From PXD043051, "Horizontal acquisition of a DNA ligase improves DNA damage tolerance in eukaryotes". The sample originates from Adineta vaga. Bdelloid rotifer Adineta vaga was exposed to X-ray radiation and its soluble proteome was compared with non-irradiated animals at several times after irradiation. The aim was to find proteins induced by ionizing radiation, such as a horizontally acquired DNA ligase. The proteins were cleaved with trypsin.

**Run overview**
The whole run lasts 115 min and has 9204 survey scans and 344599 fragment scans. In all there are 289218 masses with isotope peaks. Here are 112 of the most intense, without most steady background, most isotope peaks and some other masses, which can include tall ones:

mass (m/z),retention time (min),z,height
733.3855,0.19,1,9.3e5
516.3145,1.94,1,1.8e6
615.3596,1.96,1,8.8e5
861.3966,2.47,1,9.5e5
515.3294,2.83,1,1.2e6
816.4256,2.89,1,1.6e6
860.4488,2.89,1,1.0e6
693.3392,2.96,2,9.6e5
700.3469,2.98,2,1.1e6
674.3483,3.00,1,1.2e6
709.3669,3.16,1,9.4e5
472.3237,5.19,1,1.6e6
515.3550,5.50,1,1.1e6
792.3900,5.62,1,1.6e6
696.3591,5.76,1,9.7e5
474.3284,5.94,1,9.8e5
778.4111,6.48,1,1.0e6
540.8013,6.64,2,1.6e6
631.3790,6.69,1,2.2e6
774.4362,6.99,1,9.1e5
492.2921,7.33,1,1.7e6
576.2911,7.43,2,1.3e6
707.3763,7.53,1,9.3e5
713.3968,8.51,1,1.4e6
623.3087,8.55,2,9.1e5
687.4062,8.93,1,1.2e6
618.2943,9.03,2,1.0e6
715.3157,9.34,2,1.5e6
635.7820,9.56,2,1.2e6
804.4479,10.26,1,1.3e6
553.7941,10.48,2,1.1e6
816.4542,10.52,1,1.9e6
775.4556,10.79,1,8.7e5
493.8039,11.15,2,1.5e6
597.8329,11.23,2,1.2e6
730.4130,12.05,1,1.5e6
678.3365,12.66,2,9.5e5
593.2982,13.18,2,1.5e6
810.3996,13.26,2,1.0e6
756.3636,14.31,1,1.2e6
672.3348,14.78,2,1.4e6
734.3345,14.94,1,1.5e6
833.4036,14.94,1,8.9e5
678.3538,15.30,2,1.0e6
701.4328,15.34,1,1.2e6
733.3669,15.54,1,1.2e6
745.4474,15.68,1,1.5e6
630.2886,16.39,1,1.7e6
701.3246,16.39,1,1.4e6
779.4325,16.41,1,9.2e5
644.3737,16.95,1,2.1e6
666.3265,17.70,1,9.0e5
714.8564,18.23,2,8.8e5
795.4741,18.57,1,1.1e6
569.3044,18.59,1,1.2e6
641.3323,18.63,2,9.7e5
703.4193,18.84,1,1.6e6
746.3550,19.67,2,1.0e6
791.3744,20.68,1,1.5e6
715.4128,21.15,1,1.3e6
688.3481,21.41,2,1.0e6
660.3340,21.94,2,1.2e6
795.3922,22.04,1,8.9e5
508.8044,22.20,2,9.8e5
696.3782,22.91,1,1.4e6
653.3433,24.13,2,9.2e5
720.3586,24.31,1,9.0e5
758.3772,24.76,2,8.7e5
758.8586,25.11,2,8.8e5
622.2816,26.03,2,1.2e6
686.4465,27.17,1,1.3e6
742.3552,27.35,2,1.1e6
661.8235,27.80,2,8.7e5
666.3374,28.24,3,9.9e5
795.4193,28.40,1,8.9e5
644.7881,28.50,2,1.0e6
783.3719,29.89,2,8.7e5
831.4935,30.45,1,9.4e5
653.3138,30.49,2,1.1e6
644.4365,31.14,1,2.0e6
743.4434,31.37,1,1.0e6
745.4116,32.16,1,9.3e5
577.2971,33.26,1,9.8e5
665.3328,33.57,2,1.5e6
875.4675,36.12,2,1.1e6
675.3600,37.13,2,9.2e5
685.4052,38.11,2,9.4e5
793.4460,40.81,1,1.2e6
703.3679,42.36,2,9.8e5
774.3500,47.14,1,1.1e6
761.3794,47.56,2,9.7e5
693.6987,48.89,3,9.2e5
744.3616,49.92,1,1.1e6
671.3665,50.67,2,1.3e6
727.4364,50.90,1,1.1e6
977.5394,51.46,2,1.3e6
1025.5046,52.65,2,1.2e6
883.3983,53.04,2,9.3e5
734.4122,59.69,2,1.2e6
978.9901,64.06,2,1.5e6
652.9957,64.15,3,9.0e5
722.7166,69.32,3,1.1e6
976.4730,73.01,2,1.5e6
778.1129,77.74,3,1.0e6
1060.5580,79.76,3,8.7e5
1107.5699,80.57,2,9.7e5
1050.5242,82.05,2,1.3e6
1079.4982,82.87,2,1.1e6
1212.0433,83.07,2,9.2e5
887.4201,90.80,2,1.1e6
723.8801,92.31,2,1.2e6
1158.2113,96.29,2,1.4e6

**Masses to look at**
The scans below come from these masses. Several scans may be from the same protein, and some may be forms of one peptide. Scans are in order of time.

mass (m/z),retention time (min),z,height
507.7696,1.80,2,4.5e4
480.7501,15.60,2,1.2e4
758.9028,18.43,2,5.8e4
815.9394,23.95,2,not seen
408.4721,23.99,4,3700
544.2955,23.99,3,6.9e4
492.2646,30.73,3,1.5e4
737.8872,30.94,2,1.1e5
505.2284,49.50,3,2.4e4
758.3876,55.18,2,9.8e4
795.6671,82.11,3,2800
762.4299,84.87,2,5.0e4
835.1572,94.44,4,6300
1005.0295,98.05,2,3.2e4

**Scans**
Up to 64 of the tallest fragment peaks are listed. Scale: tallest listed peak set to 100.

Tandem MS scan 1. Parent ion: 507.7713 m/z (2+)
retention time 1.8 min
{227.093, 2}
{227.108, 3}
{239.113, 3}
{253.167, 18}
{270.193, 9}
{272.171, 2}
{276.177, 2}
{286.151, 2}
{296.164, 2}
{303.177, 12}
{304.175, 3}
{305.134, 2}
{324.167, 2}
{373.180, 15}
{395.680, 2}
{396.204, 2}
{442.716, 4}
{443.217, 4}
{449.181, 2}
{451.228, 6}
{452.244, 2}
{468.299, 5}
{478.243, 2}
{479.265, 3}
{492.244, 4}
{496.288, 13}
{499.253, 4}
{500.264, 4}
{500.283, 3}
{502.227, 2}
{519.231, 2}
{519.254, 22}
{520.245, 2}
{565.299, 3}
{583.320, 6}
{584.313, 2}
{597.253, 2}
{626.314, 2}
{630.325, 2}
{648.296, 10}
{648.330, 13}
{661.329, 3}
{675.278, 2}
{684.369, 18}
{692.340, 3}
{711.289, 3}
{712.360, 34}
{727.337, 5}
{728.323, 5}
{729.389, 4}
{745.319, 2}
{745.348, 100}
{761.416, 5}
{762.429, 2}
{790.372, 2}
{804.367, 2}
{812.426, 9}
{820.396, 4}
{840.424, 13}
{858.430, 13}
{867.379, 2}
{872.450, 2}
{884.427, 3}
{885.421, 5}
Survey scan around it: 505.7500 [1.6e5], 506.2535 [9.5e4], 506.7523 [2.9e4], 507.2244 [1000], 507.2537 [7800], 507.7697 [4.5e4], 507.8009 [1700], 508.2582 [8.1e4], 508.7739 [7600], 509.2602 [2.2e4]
Call: IRPESEQR [high]
From: glycine--tRNA ligase (OKA104_LOCUS15657, A0A813SB71, Adineta steineri)
Interpreted peaks: 253.167 b(2)-NH3; 270.193 b(2); 286.151 y(2)-NH3; 303.177 y(2); 373.180 y(6)++; 442.716 y(7)-NH3++; 443.217 y(7)-NH3++ M+1; 451.228 y(7)++; 479.265 b(4)-NH3; 496.288 b(4); 499.253 parent-NH3++; 502.227 y(4)-NH3; 519.254 y(4); 583.320 b(5); 648.296 y(5); 684.369 a(6); 712.360 b(6); 727.337 y(6)-H2O; 728.323 y(6)-NH3; 745.348 y(6); 812.426 a(7); 840.424 b(7); 884.427 y(7)-NH3

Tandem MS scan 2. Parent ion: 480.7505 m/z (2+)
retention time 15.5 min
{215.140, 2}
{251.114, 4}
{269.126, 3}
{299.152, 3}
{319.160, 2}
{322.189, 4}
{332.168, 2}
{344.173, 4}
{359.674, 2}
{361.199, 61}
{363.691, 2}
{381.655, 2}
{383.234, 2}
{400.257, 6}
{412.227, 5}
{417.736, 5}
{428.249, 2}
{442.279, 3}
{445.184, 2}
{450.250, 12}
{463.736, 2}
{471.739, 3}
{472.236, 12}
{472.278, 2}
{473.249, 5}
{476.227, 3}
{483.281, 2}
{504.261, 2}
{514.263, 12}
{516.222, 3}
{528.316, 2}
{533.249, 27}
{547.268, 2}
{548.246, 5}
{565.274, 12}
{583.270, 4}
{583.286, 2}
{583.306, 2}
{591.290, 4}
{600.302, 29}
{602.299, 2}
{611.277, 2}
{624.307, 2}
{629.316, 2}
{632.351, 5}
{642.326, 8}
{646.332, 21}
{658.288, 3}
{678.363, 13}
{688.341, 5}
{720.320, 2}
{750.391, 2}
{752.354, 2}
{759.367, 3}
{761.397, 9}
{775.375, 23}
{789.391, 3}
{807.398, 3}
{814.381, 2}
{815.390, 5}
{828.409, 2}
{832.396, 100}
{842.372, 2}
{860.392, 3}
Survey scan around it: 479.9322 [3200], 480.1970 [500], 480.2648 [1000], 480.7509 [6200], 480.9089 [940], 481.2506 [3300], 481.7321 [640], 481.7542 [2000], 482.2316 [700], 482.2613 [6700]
Call: KGEIGDWR [high]
From: Sulfotransferase domain-containing protein (JYZ213_LOCUS21439, A0A819GVB2, Adineta steineri)
Interpreted peaks: 344.173 y(2)-NH3; 361.199 y(2); 400.257 a(4); 428.249 b(4); 471.739 parent-H2O++; 472.236 parent-NH3++; 476.227 y(3); 516.222 y(4)-NH3; 533.249 y(4); 583.270 b(6)-NH3; 600.302 b(6); 646.332 y(5); 775.375 y(6); 814.381 y(7)-H2O; 832.396 y(7)

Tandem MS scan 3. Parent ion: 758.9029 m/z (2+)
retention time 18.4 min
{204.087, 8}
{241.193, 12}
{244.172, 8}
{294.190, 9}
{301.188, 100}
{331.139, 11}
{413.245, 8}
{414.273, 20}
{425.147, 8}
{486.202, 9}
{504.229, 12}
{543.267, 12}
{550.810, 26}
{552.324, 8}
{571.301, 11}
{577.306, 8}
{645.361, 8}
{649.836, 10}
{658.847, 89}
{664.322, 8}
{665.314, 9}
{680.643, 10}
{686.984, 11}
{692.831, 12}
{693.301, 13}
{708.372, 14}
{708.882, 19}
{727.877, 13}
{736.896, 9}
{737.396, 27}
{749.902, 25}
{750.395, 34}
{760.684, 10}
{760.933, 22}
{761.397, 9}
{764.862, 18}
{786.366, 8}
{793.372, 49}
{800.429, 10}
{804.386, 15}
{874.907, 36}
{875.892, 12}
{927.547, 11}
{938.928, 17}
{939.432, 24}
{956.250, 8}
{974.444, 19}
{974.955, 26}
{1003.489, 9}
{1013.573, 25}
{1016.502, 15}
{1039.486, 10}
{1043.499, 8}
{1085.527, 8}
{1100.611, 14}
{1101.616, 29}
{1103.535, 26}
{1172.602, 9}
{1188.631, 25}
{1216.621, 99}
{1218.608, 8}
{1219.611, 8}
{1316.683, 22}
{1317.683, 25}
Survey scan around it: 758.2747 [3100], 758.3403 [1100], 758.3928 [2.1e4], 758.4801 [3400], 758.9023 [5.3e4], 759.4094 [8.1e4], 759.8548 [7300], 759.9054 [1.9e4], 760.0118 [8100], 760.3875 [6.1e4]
Call: TVTDSSGRPTTLPGK [high]
From: Spectrin beta chain (EDS130_LOCUS3441, A0A813QXX1, Adineta ricciae)
Interpreted peaks: 301.188 y(3); 414.273 y(4); 504.229 b(5); 543.267 b(11)-H2O++; 550.810 y(11)++; 649.836 y(13)-H2O++; 658.847 y(13)++; 708.372 y(14)++; 749.902 parent-H2O++; 750.395 parent-NH3++; 786.366 b(8)-H2O; 804.386 b(8); 1013.573 y(10); 1085.527 b(11)-H2O; 1100.611 y(11); 1103.535 b(11); 1188.631 a(12); 1216.621 b(12); 1316.683 y(13); 1317.683 y(13) M+1

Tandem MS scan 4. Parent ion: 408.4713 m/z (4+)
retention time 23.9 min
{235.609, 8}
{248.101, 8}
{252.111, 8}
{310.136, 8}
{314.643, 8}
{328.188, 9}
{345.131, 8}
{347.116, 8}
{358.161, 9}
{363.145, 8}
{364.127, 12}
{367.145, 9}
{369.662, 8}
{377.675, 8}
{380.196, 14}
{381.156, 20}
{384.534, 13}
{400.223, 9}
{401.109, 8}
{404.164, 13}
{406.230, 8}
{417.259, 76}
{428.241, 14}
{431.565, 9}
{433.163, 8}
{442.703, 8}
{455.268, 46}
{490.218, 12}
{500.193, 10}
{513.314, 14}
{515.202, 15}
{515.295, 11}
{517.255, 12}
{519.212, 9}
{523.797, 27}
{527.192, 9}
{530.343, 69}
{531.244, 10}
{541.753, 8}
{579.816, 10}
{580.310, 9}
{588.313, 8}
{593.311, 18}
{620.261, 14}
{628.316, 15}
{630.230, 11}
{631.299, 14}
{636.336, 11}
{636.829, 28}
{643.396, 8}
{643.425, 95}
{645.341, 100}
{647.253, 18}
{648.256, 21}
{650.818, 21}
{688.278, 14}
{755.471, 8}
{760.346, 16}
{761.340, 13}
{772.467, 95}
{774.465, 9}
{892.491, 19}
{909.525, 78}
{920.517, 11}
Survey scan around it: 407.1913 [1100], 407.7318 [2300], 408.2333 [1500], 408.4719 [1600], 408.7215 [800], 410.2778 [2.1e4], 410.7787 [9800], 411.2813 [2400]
Call: DLINEHHELINKR [high]
From: Spectrin beta chain (EDS130_LOCUS3441, A0A813QXX1, Adineta ricciae)
Interpreted peaks: 380.196 internal HEL; 417.259 y(3); 455.268 y(7)++; 513.314 y(4)-NH3; 517.255 internal HHEL; 523.797 y(8)++; 530.343 y(4); 588.313 y(9)++; 636.336 y(10)-H2O++; 636.829 y(10)-NH3++; 643.425 y(5); 645.341 y(10)++; 772.467 y(6); 892.491 y(7)-NH3; 909.525 y(7)

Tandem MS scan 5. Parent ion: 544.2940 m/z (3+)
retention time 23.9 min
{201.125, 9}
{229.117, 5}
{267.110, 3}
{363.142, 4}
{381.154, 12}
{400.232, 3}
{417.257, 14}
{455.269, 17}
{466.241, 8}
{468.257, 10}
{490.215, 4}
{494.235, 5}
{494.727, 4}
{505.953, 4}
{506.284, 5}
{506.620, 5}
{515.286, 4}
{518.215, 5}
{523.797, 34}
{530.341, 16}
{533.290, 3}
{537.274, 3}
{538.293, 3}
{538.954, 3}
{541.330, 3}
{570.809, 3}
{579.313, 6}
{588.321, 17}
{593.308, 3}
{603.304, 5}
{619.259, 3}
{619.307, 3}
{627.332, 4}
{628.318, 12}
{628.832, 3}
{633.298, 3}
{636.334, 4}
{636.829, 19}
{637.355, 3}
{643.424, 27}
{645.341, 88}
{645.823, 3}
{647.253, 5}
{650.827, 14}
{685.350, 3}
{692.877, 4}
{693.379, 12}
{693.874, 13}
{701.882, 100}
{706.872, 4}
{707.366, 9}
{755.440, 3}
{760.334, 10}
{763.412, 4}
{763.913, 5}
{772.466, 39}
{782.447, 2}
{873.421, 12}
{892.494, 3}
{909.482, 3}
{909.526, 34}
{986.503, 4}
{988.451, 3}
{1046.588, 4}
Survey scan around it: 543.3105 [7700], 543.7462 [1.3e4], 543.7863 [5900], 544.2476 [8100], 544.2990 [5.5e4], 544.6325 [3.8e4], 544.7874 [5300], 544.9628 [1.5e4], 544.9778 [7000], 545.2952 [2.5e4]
Same neutral mass as scan 4, in a different charge state and at about the same time. The peaks in common include scan 4's y(4), y(5), y(6), y(7), y(7)++, y(8)++, y(9)++ and y(10)++.
Call: DLINEHHELINKR [high]
From: Spectrin beta chain (EDS130_LOCUS3441, A0A813QXX1, Adineta ricciae)
Interpreted peaks: 201.125 a(2); 229.117 b(2); 267.110 internal EH; 363.142 internal NEH-H2O; 381.154 internal NEH; 400.232 y(3)-NH3; 417.257 y(3); 455.269 y(7)++; 468.257 y(11)+++; 494.235 internal INEH; 494.727 b(8)++; 505.953 y(12)+++; 506.284 y(12)+++ M+1; 506.620 y(12)+++ M+2; 515.286 y(8)-NH3++; 518.215 internal NEHH; 523.797 y(8)++; 530.341 y(4); 538.293 parent-H2O+++; 579.313 y(9)-H2O++; 588.321 y(9)++; 636.334 y(10)-H2O++; 636.829 y(10)-NH3++; 643.424 y(5); 645.341 y(10)++; 692.877 y(11)-H2O++; 701.882 y(11)++; 755.440 y(6)-NH3; 772.466 y(6); 892.494 y(7)-NH3; 909.526 y(7); 988.451 b(8); 1046.588 y(8)

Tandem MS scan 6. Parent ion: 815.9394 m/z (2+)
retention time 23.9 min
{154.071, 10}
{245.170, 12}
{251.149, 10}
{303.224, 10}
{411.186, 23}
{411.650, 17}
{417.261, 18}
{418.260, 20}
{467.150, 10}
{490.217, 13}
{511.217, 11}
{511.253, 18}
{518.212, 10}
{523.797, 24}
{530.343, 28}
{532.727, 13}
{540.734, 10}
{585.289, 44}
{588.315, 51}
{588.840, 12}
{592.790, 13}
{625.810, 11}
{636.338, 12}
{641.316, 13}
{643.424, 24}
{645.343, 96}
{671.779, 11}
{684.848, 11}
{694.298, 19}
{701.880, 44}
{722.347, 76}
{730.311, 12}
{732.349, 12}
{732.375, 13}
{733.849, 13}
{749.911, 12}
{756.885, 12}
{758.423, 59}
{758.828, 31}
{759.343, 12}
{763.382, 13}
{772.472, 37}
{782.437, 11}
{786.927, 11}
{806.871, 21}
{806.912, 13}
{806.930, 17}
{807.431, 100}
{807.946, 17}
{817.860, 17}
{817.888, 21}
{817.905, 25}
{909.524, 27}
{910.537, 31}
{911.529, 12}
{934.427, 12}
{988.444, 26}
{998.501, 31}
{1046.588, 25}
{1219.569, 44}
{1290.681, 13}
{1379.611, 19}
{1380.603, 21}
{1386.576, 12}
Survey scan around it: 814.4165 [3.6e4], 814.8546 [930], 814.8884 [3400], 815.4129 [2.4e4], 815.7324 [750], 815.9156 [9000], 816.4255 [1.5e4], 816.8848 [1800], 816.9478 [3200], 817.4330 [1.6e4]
Same neutral mass as scan 5, at another charge and at about the same time. The peaks in common include that scan's y(5), y(6), y(7), y(8), y(8)++, y(9)++, y(10)++ and y(11)++.
Call: DLINEHHELINKR [high]
From: Spectrin beta chain (EDS130_LOCUS3441, A0A813QXX1, Adineta ricciae)
Interpreted peaks: 417.261 y(3); 518.212 internal NEHH; 523.797 y(8)++; 530.343 y(4); 585.289 b(5); 588.315 y(9)++; 636.338 y(10)-H2O++; 643.424 y(5); 645.343 y(10)++; 701.880 y(11)++; 722.347 b(6); 749.911 y(12)-NH3++; 758.423 y(12)++; 772.472 y(6); 806.930 parent-H2O++; 807.431 parent-NH3++; 909.524 y(7); 988.444 b(8); 1046.588 y(8)
Further peaks fit a co-eluting peptide: IHC[+57.0215]VADSDC[+57.0215]LNTPK/2 at m/z 815.37, with 251.149 b(2); 732.375 y(6); 934.427 y(8); 1219.569 y(11); 1386.576 b(12)

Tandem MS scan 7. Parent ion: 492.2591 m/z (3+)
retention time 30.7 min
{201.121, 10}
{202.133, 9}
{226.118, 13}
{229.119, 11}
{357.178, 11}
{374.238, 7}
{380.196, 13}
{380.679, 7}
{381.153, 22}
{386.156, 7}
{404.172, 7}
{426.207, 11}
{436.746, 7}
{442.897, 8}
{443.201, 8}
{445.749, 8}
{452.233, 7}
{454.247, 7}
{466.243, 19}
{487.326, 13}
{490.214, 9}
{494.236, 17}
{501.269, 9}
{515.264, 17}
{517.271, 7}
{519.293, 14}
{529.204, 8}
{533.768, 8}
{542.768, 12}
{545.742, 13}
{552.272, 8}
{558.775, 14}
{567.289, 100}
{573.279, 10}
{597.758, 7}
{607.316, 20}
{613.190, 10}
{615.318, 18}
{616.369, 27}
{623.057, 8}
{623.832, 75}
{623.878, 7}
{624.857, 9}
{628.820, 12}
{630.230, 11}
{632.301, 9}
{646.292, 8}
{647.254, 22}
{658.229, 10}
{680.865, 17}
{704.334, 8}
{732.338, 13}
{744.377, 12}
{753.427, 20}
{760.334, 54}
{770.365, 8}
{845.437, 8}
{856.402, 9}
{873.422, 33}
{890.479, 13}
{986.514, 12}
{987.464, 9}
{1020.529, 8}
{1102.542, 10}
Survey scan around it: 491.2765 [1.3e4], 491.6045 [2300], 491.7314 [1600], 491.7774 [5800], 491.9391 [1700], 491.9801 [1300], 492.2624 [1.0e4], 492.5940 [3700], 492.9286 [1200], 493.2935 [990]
Against scan 4, this peptide measures about 156.10 Da lighter. Moved by the same mass, divided by the ion's charge: that scan's y(4) to 374.238 (y(3) here), y(5) to 487.326 (y(4) here), y(6) to 616.369 (y(5) here), y(7) to 753.427 (y(6) here), y(8)++ to 445.749 (y(7)++ here).
Call: DLINEHHELINK [high]
From: Spectrin beta chain (EDS130_LOCUS3441, A0A813QXX1, Adineta ricciae)
Interpreted peaks: 201.121 a(2); 229.119 b(2); 357.178 internal INE; 374.238 y(3); 380.196 internal HEL; 381.153 internal NEH; 436.746 y(7)-H2O++; 445.749 y(7)++; 487.326 y(4); 494.236 internal INEH; 501.269 y(8)-H2O++; 558.775 y(9)-NH3++; 567.289 y(9)++; 615.318 y(10)-NH3++; 616.369 y(5); 623.832 y(10)++; 704.334 b(6)-H2O; 753.427 y(6); 890.479 y(7)

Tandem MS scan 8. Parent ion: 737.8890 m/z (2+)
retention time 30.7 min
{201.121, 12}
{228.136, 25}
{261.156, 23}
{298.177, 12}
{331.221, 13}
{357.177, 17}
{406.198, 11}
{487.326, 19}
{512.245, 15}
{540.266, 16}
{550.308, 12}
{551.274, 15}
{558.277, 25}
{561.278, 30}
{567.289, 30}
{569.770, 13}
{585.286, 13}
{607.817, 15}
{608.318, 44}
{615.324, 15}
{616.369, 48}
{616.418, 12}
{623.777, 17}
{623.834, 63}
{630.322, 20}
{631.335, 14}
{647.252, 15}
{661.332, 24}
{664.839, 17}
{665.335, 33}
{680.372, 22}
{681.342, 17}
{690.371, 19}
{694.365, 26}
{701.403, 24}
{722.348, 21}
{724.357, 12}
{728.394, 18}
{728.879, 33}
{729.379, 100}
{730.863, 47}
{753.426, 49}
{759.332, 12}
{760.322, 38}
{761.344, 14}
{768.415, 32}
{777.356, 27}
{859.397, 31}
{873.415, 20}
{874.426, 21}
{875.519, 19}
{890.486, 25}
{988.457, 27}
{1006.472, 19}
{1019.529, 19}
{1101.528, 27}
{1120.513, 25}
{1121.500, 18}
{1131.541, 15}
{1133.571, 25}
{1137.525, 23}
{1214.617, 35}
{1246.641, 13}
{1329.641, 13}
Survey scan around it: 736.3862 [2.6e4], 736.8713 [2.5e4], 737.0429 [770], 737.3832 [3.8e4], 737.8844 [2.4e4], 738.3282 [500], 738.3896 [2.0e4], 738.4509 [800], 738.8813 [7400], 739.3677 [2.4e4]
The same neutral mass as scan 7, at another charge and at about the same time. Shared peaks include scan 7's y(4), y(5), y(6), y(7), y(9)++ and y(10)++.
Call: DLINEHHELINK [high]
From: Spectrin beta chain (EDS130_LOCUS3441, A0A813QXX1, Adineta ricciae)
Interpreted peaks: 201.121 a(2); 228.136 internal IN; 261.156 y(2); 357.177 internal INE; 487.326 y(4); 551.274 b(9)++; 558.277 y(9)-H2O++; 567.289 y(9)++; 585.286 b(5); 607.817 b(10)++; 615.324 y(10)-NH3++; 616.369 y(5); 623.834 y(10)++; 664.839 b(11)++; 680.372 y(11)++; 722.348 b(6); 728.879 parent-H2O++; 729.379 parent-NH3++; 753.426 y(6); 859.397 b(7); 890.486 y(7); 988.457 b(8); 1019.529 y(8); 1101.528 b(9); 1133.571 y(9); 1214.617 b(10); 1246.641 y(10)

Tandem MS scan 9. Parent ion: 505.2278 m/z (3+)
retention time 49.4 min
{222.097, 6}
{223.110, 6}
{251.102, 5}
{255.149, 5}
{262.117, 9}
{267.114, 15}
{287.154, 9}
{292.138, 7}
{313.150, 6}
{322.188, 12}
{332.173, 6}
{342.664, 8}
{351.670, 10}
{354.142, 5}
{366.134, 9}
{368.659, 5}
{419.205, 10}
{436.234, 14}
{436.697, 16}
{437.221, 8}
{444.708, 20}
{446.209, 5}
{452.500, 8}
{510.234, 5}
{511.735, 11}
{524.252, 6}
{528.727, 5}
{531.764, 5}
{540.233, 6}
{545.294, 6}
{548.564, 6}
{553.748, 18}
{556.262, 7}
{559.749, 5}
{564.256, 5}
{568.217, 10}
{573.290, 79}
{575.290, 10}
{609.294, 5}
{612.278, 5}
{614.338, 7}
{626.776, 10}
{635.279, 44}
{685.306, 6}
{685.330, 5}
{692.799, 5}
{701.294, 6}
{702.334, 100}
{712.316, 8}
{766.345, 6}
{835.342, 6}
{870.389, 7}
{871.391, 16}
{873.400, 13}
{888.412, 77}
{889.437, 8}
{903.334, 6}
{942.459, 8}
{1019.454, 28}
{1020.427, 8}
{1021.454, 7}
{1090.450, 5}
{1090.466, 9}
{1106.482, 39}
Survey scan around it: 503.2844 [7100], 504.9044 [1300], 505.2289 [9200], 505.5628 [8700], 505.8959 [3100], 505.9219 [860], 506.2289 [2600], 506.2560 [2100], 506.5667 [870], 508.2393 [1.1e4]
Call: IMYSMWEHNFR [high]
From: glycine--tRNA ligase (OKA104_LOCUS15657, A0A813SB71, Adineta steineri)
Interpreted peaks: 223.110 internal YS-CO; 251.102 internal YS; 262.117 internal NF; 322.188 y(2); 342.664 y(5)-H2O++; 351.670 y(5)++; 419.205 y(3)-NH3; 436.234 y(3); 444.708 y(6)++; 510.234 y(7)++; 553.748 y(8)++; 556.262 y(4)-NH3; 573.290 y(4); 635.279 y(9)++; 685.306 y(5)-NH3; 702.334 y(5); 871.391 y(6)-NH3; 888.412 y(6); 1019.454 y(7); 1106.482 y(8)

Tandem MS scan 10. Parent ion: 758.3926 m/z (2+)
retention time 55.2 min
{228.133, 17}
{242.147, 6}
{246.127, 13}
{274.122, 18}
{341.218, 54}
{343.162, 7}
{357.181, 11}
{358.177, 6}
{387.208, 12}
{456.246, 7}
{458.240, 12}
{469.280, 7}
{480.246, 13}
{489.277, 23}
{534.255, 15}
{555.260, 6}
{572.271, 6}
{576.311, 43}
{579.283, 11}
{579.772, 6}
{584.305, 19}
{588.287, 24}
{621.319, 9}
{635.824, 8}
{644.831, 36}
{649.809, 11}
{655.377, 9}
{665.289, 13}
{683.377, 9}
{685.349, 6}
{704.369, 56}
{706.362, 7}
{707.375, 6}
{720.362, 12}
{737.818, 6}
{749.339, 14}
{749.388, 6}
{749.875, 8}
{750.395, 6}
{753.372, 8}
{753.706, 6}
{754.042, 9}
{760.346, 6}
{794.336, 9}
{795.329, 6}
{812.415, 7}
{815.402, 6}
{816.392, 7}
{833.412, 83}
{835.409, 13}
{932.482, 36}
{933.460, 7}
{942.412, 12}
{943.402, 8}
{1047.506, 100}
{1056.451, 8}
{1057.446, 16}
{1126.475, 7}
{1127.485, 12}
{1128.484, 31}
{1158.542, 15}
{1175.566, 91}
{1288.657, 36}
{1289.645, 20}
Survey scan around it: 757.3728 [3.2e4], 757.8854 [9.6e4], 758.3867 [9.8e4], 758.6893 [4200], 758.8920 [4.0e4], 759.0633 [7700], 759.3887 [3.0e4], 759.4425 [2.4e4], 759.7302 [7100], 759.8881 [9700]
Call: NLIQDVEQSNLSR [high]
From: Spectrin beta chain (EDS130_LOCUS3441, A0A813QXX1, Adineta ricciae)
Interpreted peaks: 228.133 b(2); 341.218 b(3); 343.162 internal QDV; 456.246 internal IQDV; 469.280 b(4); 489.277 y(4); 576.311 y(5); 579.283 y(10)-H2O++; 579.772 y(10)-NH3++; 584.305 b(5); 588.287 y(10)++; 635.824 y(11)-H2O++; 644.831 y(11)++; 655.377 a(6); 683.377 b(6); 704.369 y(6); 749.388 parent-H2O++; 749.875 parent-NH3++; 812.415 b(7); 815.402 y(7)-H2O; 816.392 y(7)-NH3; 833.412 y(7); 932.482 y(8); 1047.506 y(9); 1158.542 y(10)-NH3; 1175.566 y(10); 1288.657 y(11)
Further peaks fit a co-eluting peptide: C[+57.0215]LIANFEMGNDTK/2 at m/z 756.85, with 274.122 b(2); 387.208 b(3); 534.255 y(5); 665.289 y(6); 794.336 y(7)

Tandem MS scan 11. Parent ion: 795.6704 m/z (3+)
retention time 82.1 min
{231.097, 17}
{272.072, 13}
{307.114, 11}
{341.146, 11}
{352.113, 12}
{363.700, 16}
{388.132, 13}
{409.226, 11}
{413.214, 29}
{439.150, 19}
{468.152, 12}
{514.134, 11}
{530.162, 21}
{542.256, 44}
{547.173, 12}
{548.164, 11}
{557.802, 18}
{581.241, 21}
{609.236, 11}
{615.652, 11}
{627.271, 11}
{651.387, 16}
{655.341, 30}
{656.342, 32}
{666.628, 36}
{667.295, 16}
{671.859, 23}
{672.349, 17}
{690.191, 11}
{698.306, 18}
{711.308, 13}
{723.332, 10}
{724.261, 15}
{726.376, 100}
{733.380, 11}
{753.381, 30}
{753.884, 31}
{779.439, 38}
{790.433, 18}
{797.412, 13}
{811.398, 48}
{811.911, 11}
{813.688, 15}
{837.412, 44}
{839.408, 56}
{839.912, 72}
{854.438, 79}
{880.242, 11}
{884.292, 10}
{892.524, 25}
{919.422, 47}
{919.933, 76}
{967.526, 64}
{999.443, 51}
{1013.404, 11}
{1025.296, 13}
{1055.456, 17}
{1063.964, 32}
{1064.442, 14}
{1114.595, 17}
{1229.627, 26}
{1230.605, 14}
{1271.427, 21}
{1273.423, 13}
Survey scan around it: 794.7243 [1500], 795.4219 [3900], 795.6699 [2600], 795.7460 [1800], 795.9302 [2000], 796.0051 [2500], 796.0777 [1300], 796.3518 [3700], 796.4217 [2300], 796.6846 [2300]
Call: EEEC[+57.0215]C[+57.0215]GDYLDFLQAIEHEK [high]
From: Uncharacterized protein (OKA104_LOCUS21672, A0A815PMD7, Adineta steineri)
Interpreted peaks: 231.097 a(2); 388.132 b(3); 413.214 y(3); 530.162 b(4)-H2O; 542.256 y(4); 548.164 b(4); 557.802 y(9)++; 655.341 y(5); 666.628 y(16)+++; 671.859 y(11)++; 690.191 b(5)-H2O; 726.376 y(6); 753.381 y(12)++; 753.884 y(12)++ M+1; 837.412 y(7)-NH3; 839.408 y(14)++; 839.912 y(14)++ M+1; 854.438 y(7); 880.242 b(7); 919.422 y(15)++; 967.526 y(8); 999.443 y(16)++; 1025.296 b(8)-H2O; 1055.456 y(17)-NH3++; 1063.964 y(17)++; 1114.595 y(9); 1229.627 y(10); 1271.427 b(10)

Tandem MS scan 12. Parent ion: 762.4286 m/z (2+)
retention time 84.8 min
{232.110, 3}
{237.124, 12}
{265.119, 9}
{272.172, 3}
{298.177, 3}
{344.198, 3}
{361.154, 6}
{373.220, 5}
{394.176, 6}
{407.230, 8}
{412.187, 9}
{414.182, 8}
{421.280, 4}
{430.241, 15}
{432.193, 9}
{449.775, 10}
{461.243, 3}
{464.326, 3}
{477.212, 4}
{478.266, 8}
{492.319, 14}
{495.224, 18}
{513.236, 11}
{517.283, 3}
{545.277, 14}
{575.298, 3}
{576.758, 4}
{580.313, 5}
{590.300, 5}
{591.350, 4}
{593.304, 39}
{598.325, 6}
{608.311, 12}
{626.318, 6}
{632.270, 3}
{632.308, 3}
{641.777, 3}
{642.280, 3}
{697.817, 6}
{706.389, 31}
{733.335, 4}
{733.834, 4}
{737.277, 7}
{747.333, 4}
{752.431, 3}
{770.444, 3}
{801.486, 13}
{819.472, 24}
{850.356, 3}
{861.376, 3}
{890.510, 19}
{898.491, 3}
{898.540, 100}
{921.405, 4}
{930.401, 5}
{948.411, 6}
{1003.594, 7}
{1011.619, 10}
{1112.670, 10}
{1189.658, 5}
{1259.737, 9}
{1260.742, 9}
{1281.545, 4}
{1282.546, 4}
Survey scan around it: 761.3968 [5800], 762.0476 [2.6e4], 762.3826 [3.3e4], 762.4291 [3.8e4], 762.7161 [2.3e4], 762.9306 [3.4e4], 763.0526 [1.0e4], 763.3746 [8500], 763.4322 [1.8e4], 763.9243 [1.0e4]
Call: TYFTLPPLIAPYK [high]
From: glycine--tRNA ligase (OKA104_LOCUS15657, A0A813SB71, Adineta steineri)
Interpreted peaks: 237.124 a(2); 265.119 b(2); 394.176 b(3)-H2O; 407.230 y(3); 412.187 b(3); 421.280 internal LPPL; 449.775 y(8)++; 461.243 y(4)-NH3; 478.266 y(4); 492.319 internal PPLIA; 495.224 b(4)-H2O; 513.236 b(4); 591.350 y(5); 598.325 a(5); 608.311 b(5)-H2O; 626.318 b(5); 801.486 y(7); 898.540 y(8); 1011.619 y(9); 1112.670 y(10); 1259.737 y(11); 1260.742 y(11) M+1
Further peaks fit a co-eluting peptide: C[+57.0215]VTAISDGGSFGELALIYGTPR/3 at m/z 762.05, with 272.172 y(2); 361.154 b(3); 373.220 y(3); 430.241 y(4); 432.193 b(4); 545.277 b(5); 593.304 y(5); 632.308 b(6); 706.389 y(6); 747.333 b(7); 819.472 y(7); 861.376 b(9); 890.510 y(8); 948.411 b(10); 1003.594 y(9); 1189.658 y(11); 1281.545 b(13)

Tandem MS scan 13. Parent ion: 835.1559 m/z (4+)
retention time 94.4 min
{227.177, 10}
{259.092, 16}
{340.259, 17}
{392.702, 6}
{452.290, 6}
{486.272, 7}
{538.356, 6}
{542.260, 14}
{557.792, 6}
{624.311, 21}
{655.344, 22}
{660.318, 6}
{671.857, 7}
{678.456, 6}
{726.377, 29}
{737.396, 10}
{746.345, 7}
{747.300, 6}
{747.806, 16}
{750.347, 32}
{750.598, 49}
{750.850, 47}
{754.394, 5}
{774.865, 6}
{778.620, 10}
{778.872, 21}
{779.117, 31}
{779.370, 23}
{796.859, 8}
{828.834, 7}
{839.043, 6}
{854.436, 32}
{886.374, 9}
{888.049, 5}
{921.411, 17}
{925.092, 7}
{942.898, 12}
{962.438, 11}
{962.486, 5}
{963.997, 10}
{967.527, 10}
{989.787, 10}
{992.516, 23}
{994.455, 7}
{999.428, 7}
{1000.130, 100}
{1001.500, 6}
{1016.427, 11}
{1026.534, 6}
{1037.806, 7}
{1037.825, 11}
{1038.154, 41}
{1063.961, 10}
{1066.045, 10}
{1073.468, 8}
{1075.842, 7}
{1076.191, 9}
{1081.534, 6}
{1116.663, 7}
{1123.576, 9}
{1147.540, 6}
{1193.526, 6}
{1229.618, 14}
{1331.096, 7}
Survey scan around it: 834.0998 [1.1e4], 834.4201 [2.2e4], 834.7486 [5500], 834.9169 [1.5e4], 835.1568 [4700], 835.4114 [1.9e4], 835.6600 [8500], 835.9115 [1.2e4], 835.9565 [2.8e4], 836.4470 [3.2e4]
Call: unidentified

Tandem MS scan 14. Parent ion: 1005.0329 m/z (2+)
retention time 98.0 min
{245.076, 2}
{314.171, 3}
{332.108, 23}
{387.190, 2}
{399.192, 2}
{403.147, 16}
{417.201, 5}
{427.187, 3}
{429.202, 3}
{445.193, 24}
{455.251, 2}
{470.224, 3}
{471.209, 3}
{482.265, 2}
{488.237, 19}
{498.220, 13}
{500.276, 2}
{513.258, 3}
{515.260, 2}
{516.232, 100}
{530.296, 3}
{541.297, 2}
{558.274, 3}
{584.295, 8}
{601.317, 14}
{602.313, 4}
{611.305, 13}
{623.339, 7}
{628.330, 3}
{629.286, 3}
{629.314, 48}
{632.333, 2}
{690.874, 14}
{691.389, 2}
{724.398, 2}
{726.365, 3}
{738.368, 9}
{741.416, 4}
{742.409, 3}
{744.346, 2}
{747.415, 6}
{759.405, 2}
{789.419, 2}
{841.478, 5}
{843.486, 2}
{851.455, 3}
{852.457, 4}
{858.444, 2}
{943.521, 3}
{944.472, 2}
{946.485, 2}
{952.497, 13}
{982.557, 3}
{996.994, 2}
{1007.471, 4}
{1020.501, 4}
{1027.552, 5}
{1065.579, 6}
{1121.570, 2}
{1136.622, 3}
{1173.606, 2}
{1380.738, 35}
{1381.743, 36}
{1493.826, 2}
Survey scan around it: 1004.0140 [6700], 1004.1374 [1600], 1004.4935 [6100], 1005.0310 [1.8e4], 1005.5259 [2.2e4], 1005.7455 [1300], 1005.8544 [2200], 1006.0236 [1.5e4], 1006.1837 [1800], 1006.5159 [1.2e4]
Call: SDEIAIPFAITIDFDTLK [high]
From: glycine--tRNA ligase (OKA104_LOCUS15657, A0A813SB71, Adineta steineri)
Interpreted peaks: 245.076 internal DE; 314.171 internal EIA; 332.108 b(3); 417.201 a(4); 427.187 b(4)-H2O; 445.193 b(4); 488.237 a(5); 498.220 b(5)-H2O; 516.232 b(5); 530.296 internal PFAIT; 601.317 a(6); 611.305 b(6)-H2O; 623.339 y(5); 629.314 b(6); 690.874 y(12)++; 726.365 b(7); 738.368 y(6); 747.415 y(13)++; 851.455 y(7); 944.472 b(9); 952.497 y(8); 1065.579 y(9); 1136.622 y(10); 1380.738 y(12); 1381.743 y(12) M+1; 1493.826 y(13)

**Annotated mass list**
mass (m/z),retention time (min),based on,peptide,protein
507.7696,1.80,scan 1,IRPESEQR,glycine--tRNA ligase (A0A813SB71)
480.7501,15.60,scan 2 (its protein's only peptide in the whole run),KGEIGDWR,Sulfotransferase domain-containing protein (A0A819GVB2) (rests on one peptide)
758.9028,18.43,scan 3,TVTDSSGRPTTLPGK,Spectrin beta chain (A0A813QXX1)
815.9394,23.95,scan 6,DLINEHHELINKR,Spectrin beta chain (A0A813QXX1)
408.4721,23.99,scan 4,DLINEHHELINKR,Spectrin beta chain (A0A813QXX1)
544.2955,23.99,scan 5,DLINEHHELINKR,Spectrin beta chain (A0A813QXX1)
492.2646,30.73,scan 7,DLINEHHELINK,Spectrin beta chain (A0A813QXX1)
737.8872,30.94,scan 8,DLINEHHELINK,Spectrin beta chain (A0A813QXX1)
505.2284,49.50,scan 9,IMYSMWEHNFR,glycine--tRNA ligase (A0A813SB71)
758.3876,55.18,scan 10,NLIQDVEQSNLSR,Spectrin beta chain (A0A813QXX1)
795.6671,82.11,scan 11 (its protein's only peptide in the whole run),EEEC[+57.0215]C[+57.0215]GDYLDFLQAIEHEK,Uncharacterized protein (A0A815PMD7) (rests on one peptide)
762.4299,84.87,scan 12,TYFTLPPLIAPYK,glycine--tRNA ligase (A0A813SB71)
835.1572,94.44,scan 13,no label,-
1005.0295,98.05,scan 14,SDEIAIPFAITIDFDTLK,glycine--tRNA ligase (A0A813SB71)

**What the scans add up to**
- Scans 1, 9, 12 and 14: 4 peptides of glycine--tRNA ligase (OKA104_LOCUS15657, A0A813SB71, Adineta steineri). These scans cover residues 535-566 and 612-629 of its 686 residues.
- Scans 3, 4, 5, 6, 7, 8 and 10: 4 peptides of Spectrin beta chain (EDS130_LOCUS3441, A0A813QXX1, Adineta ricciae). These scans cover residues 1663-1688 and 2150-2164 of its 2403 residues.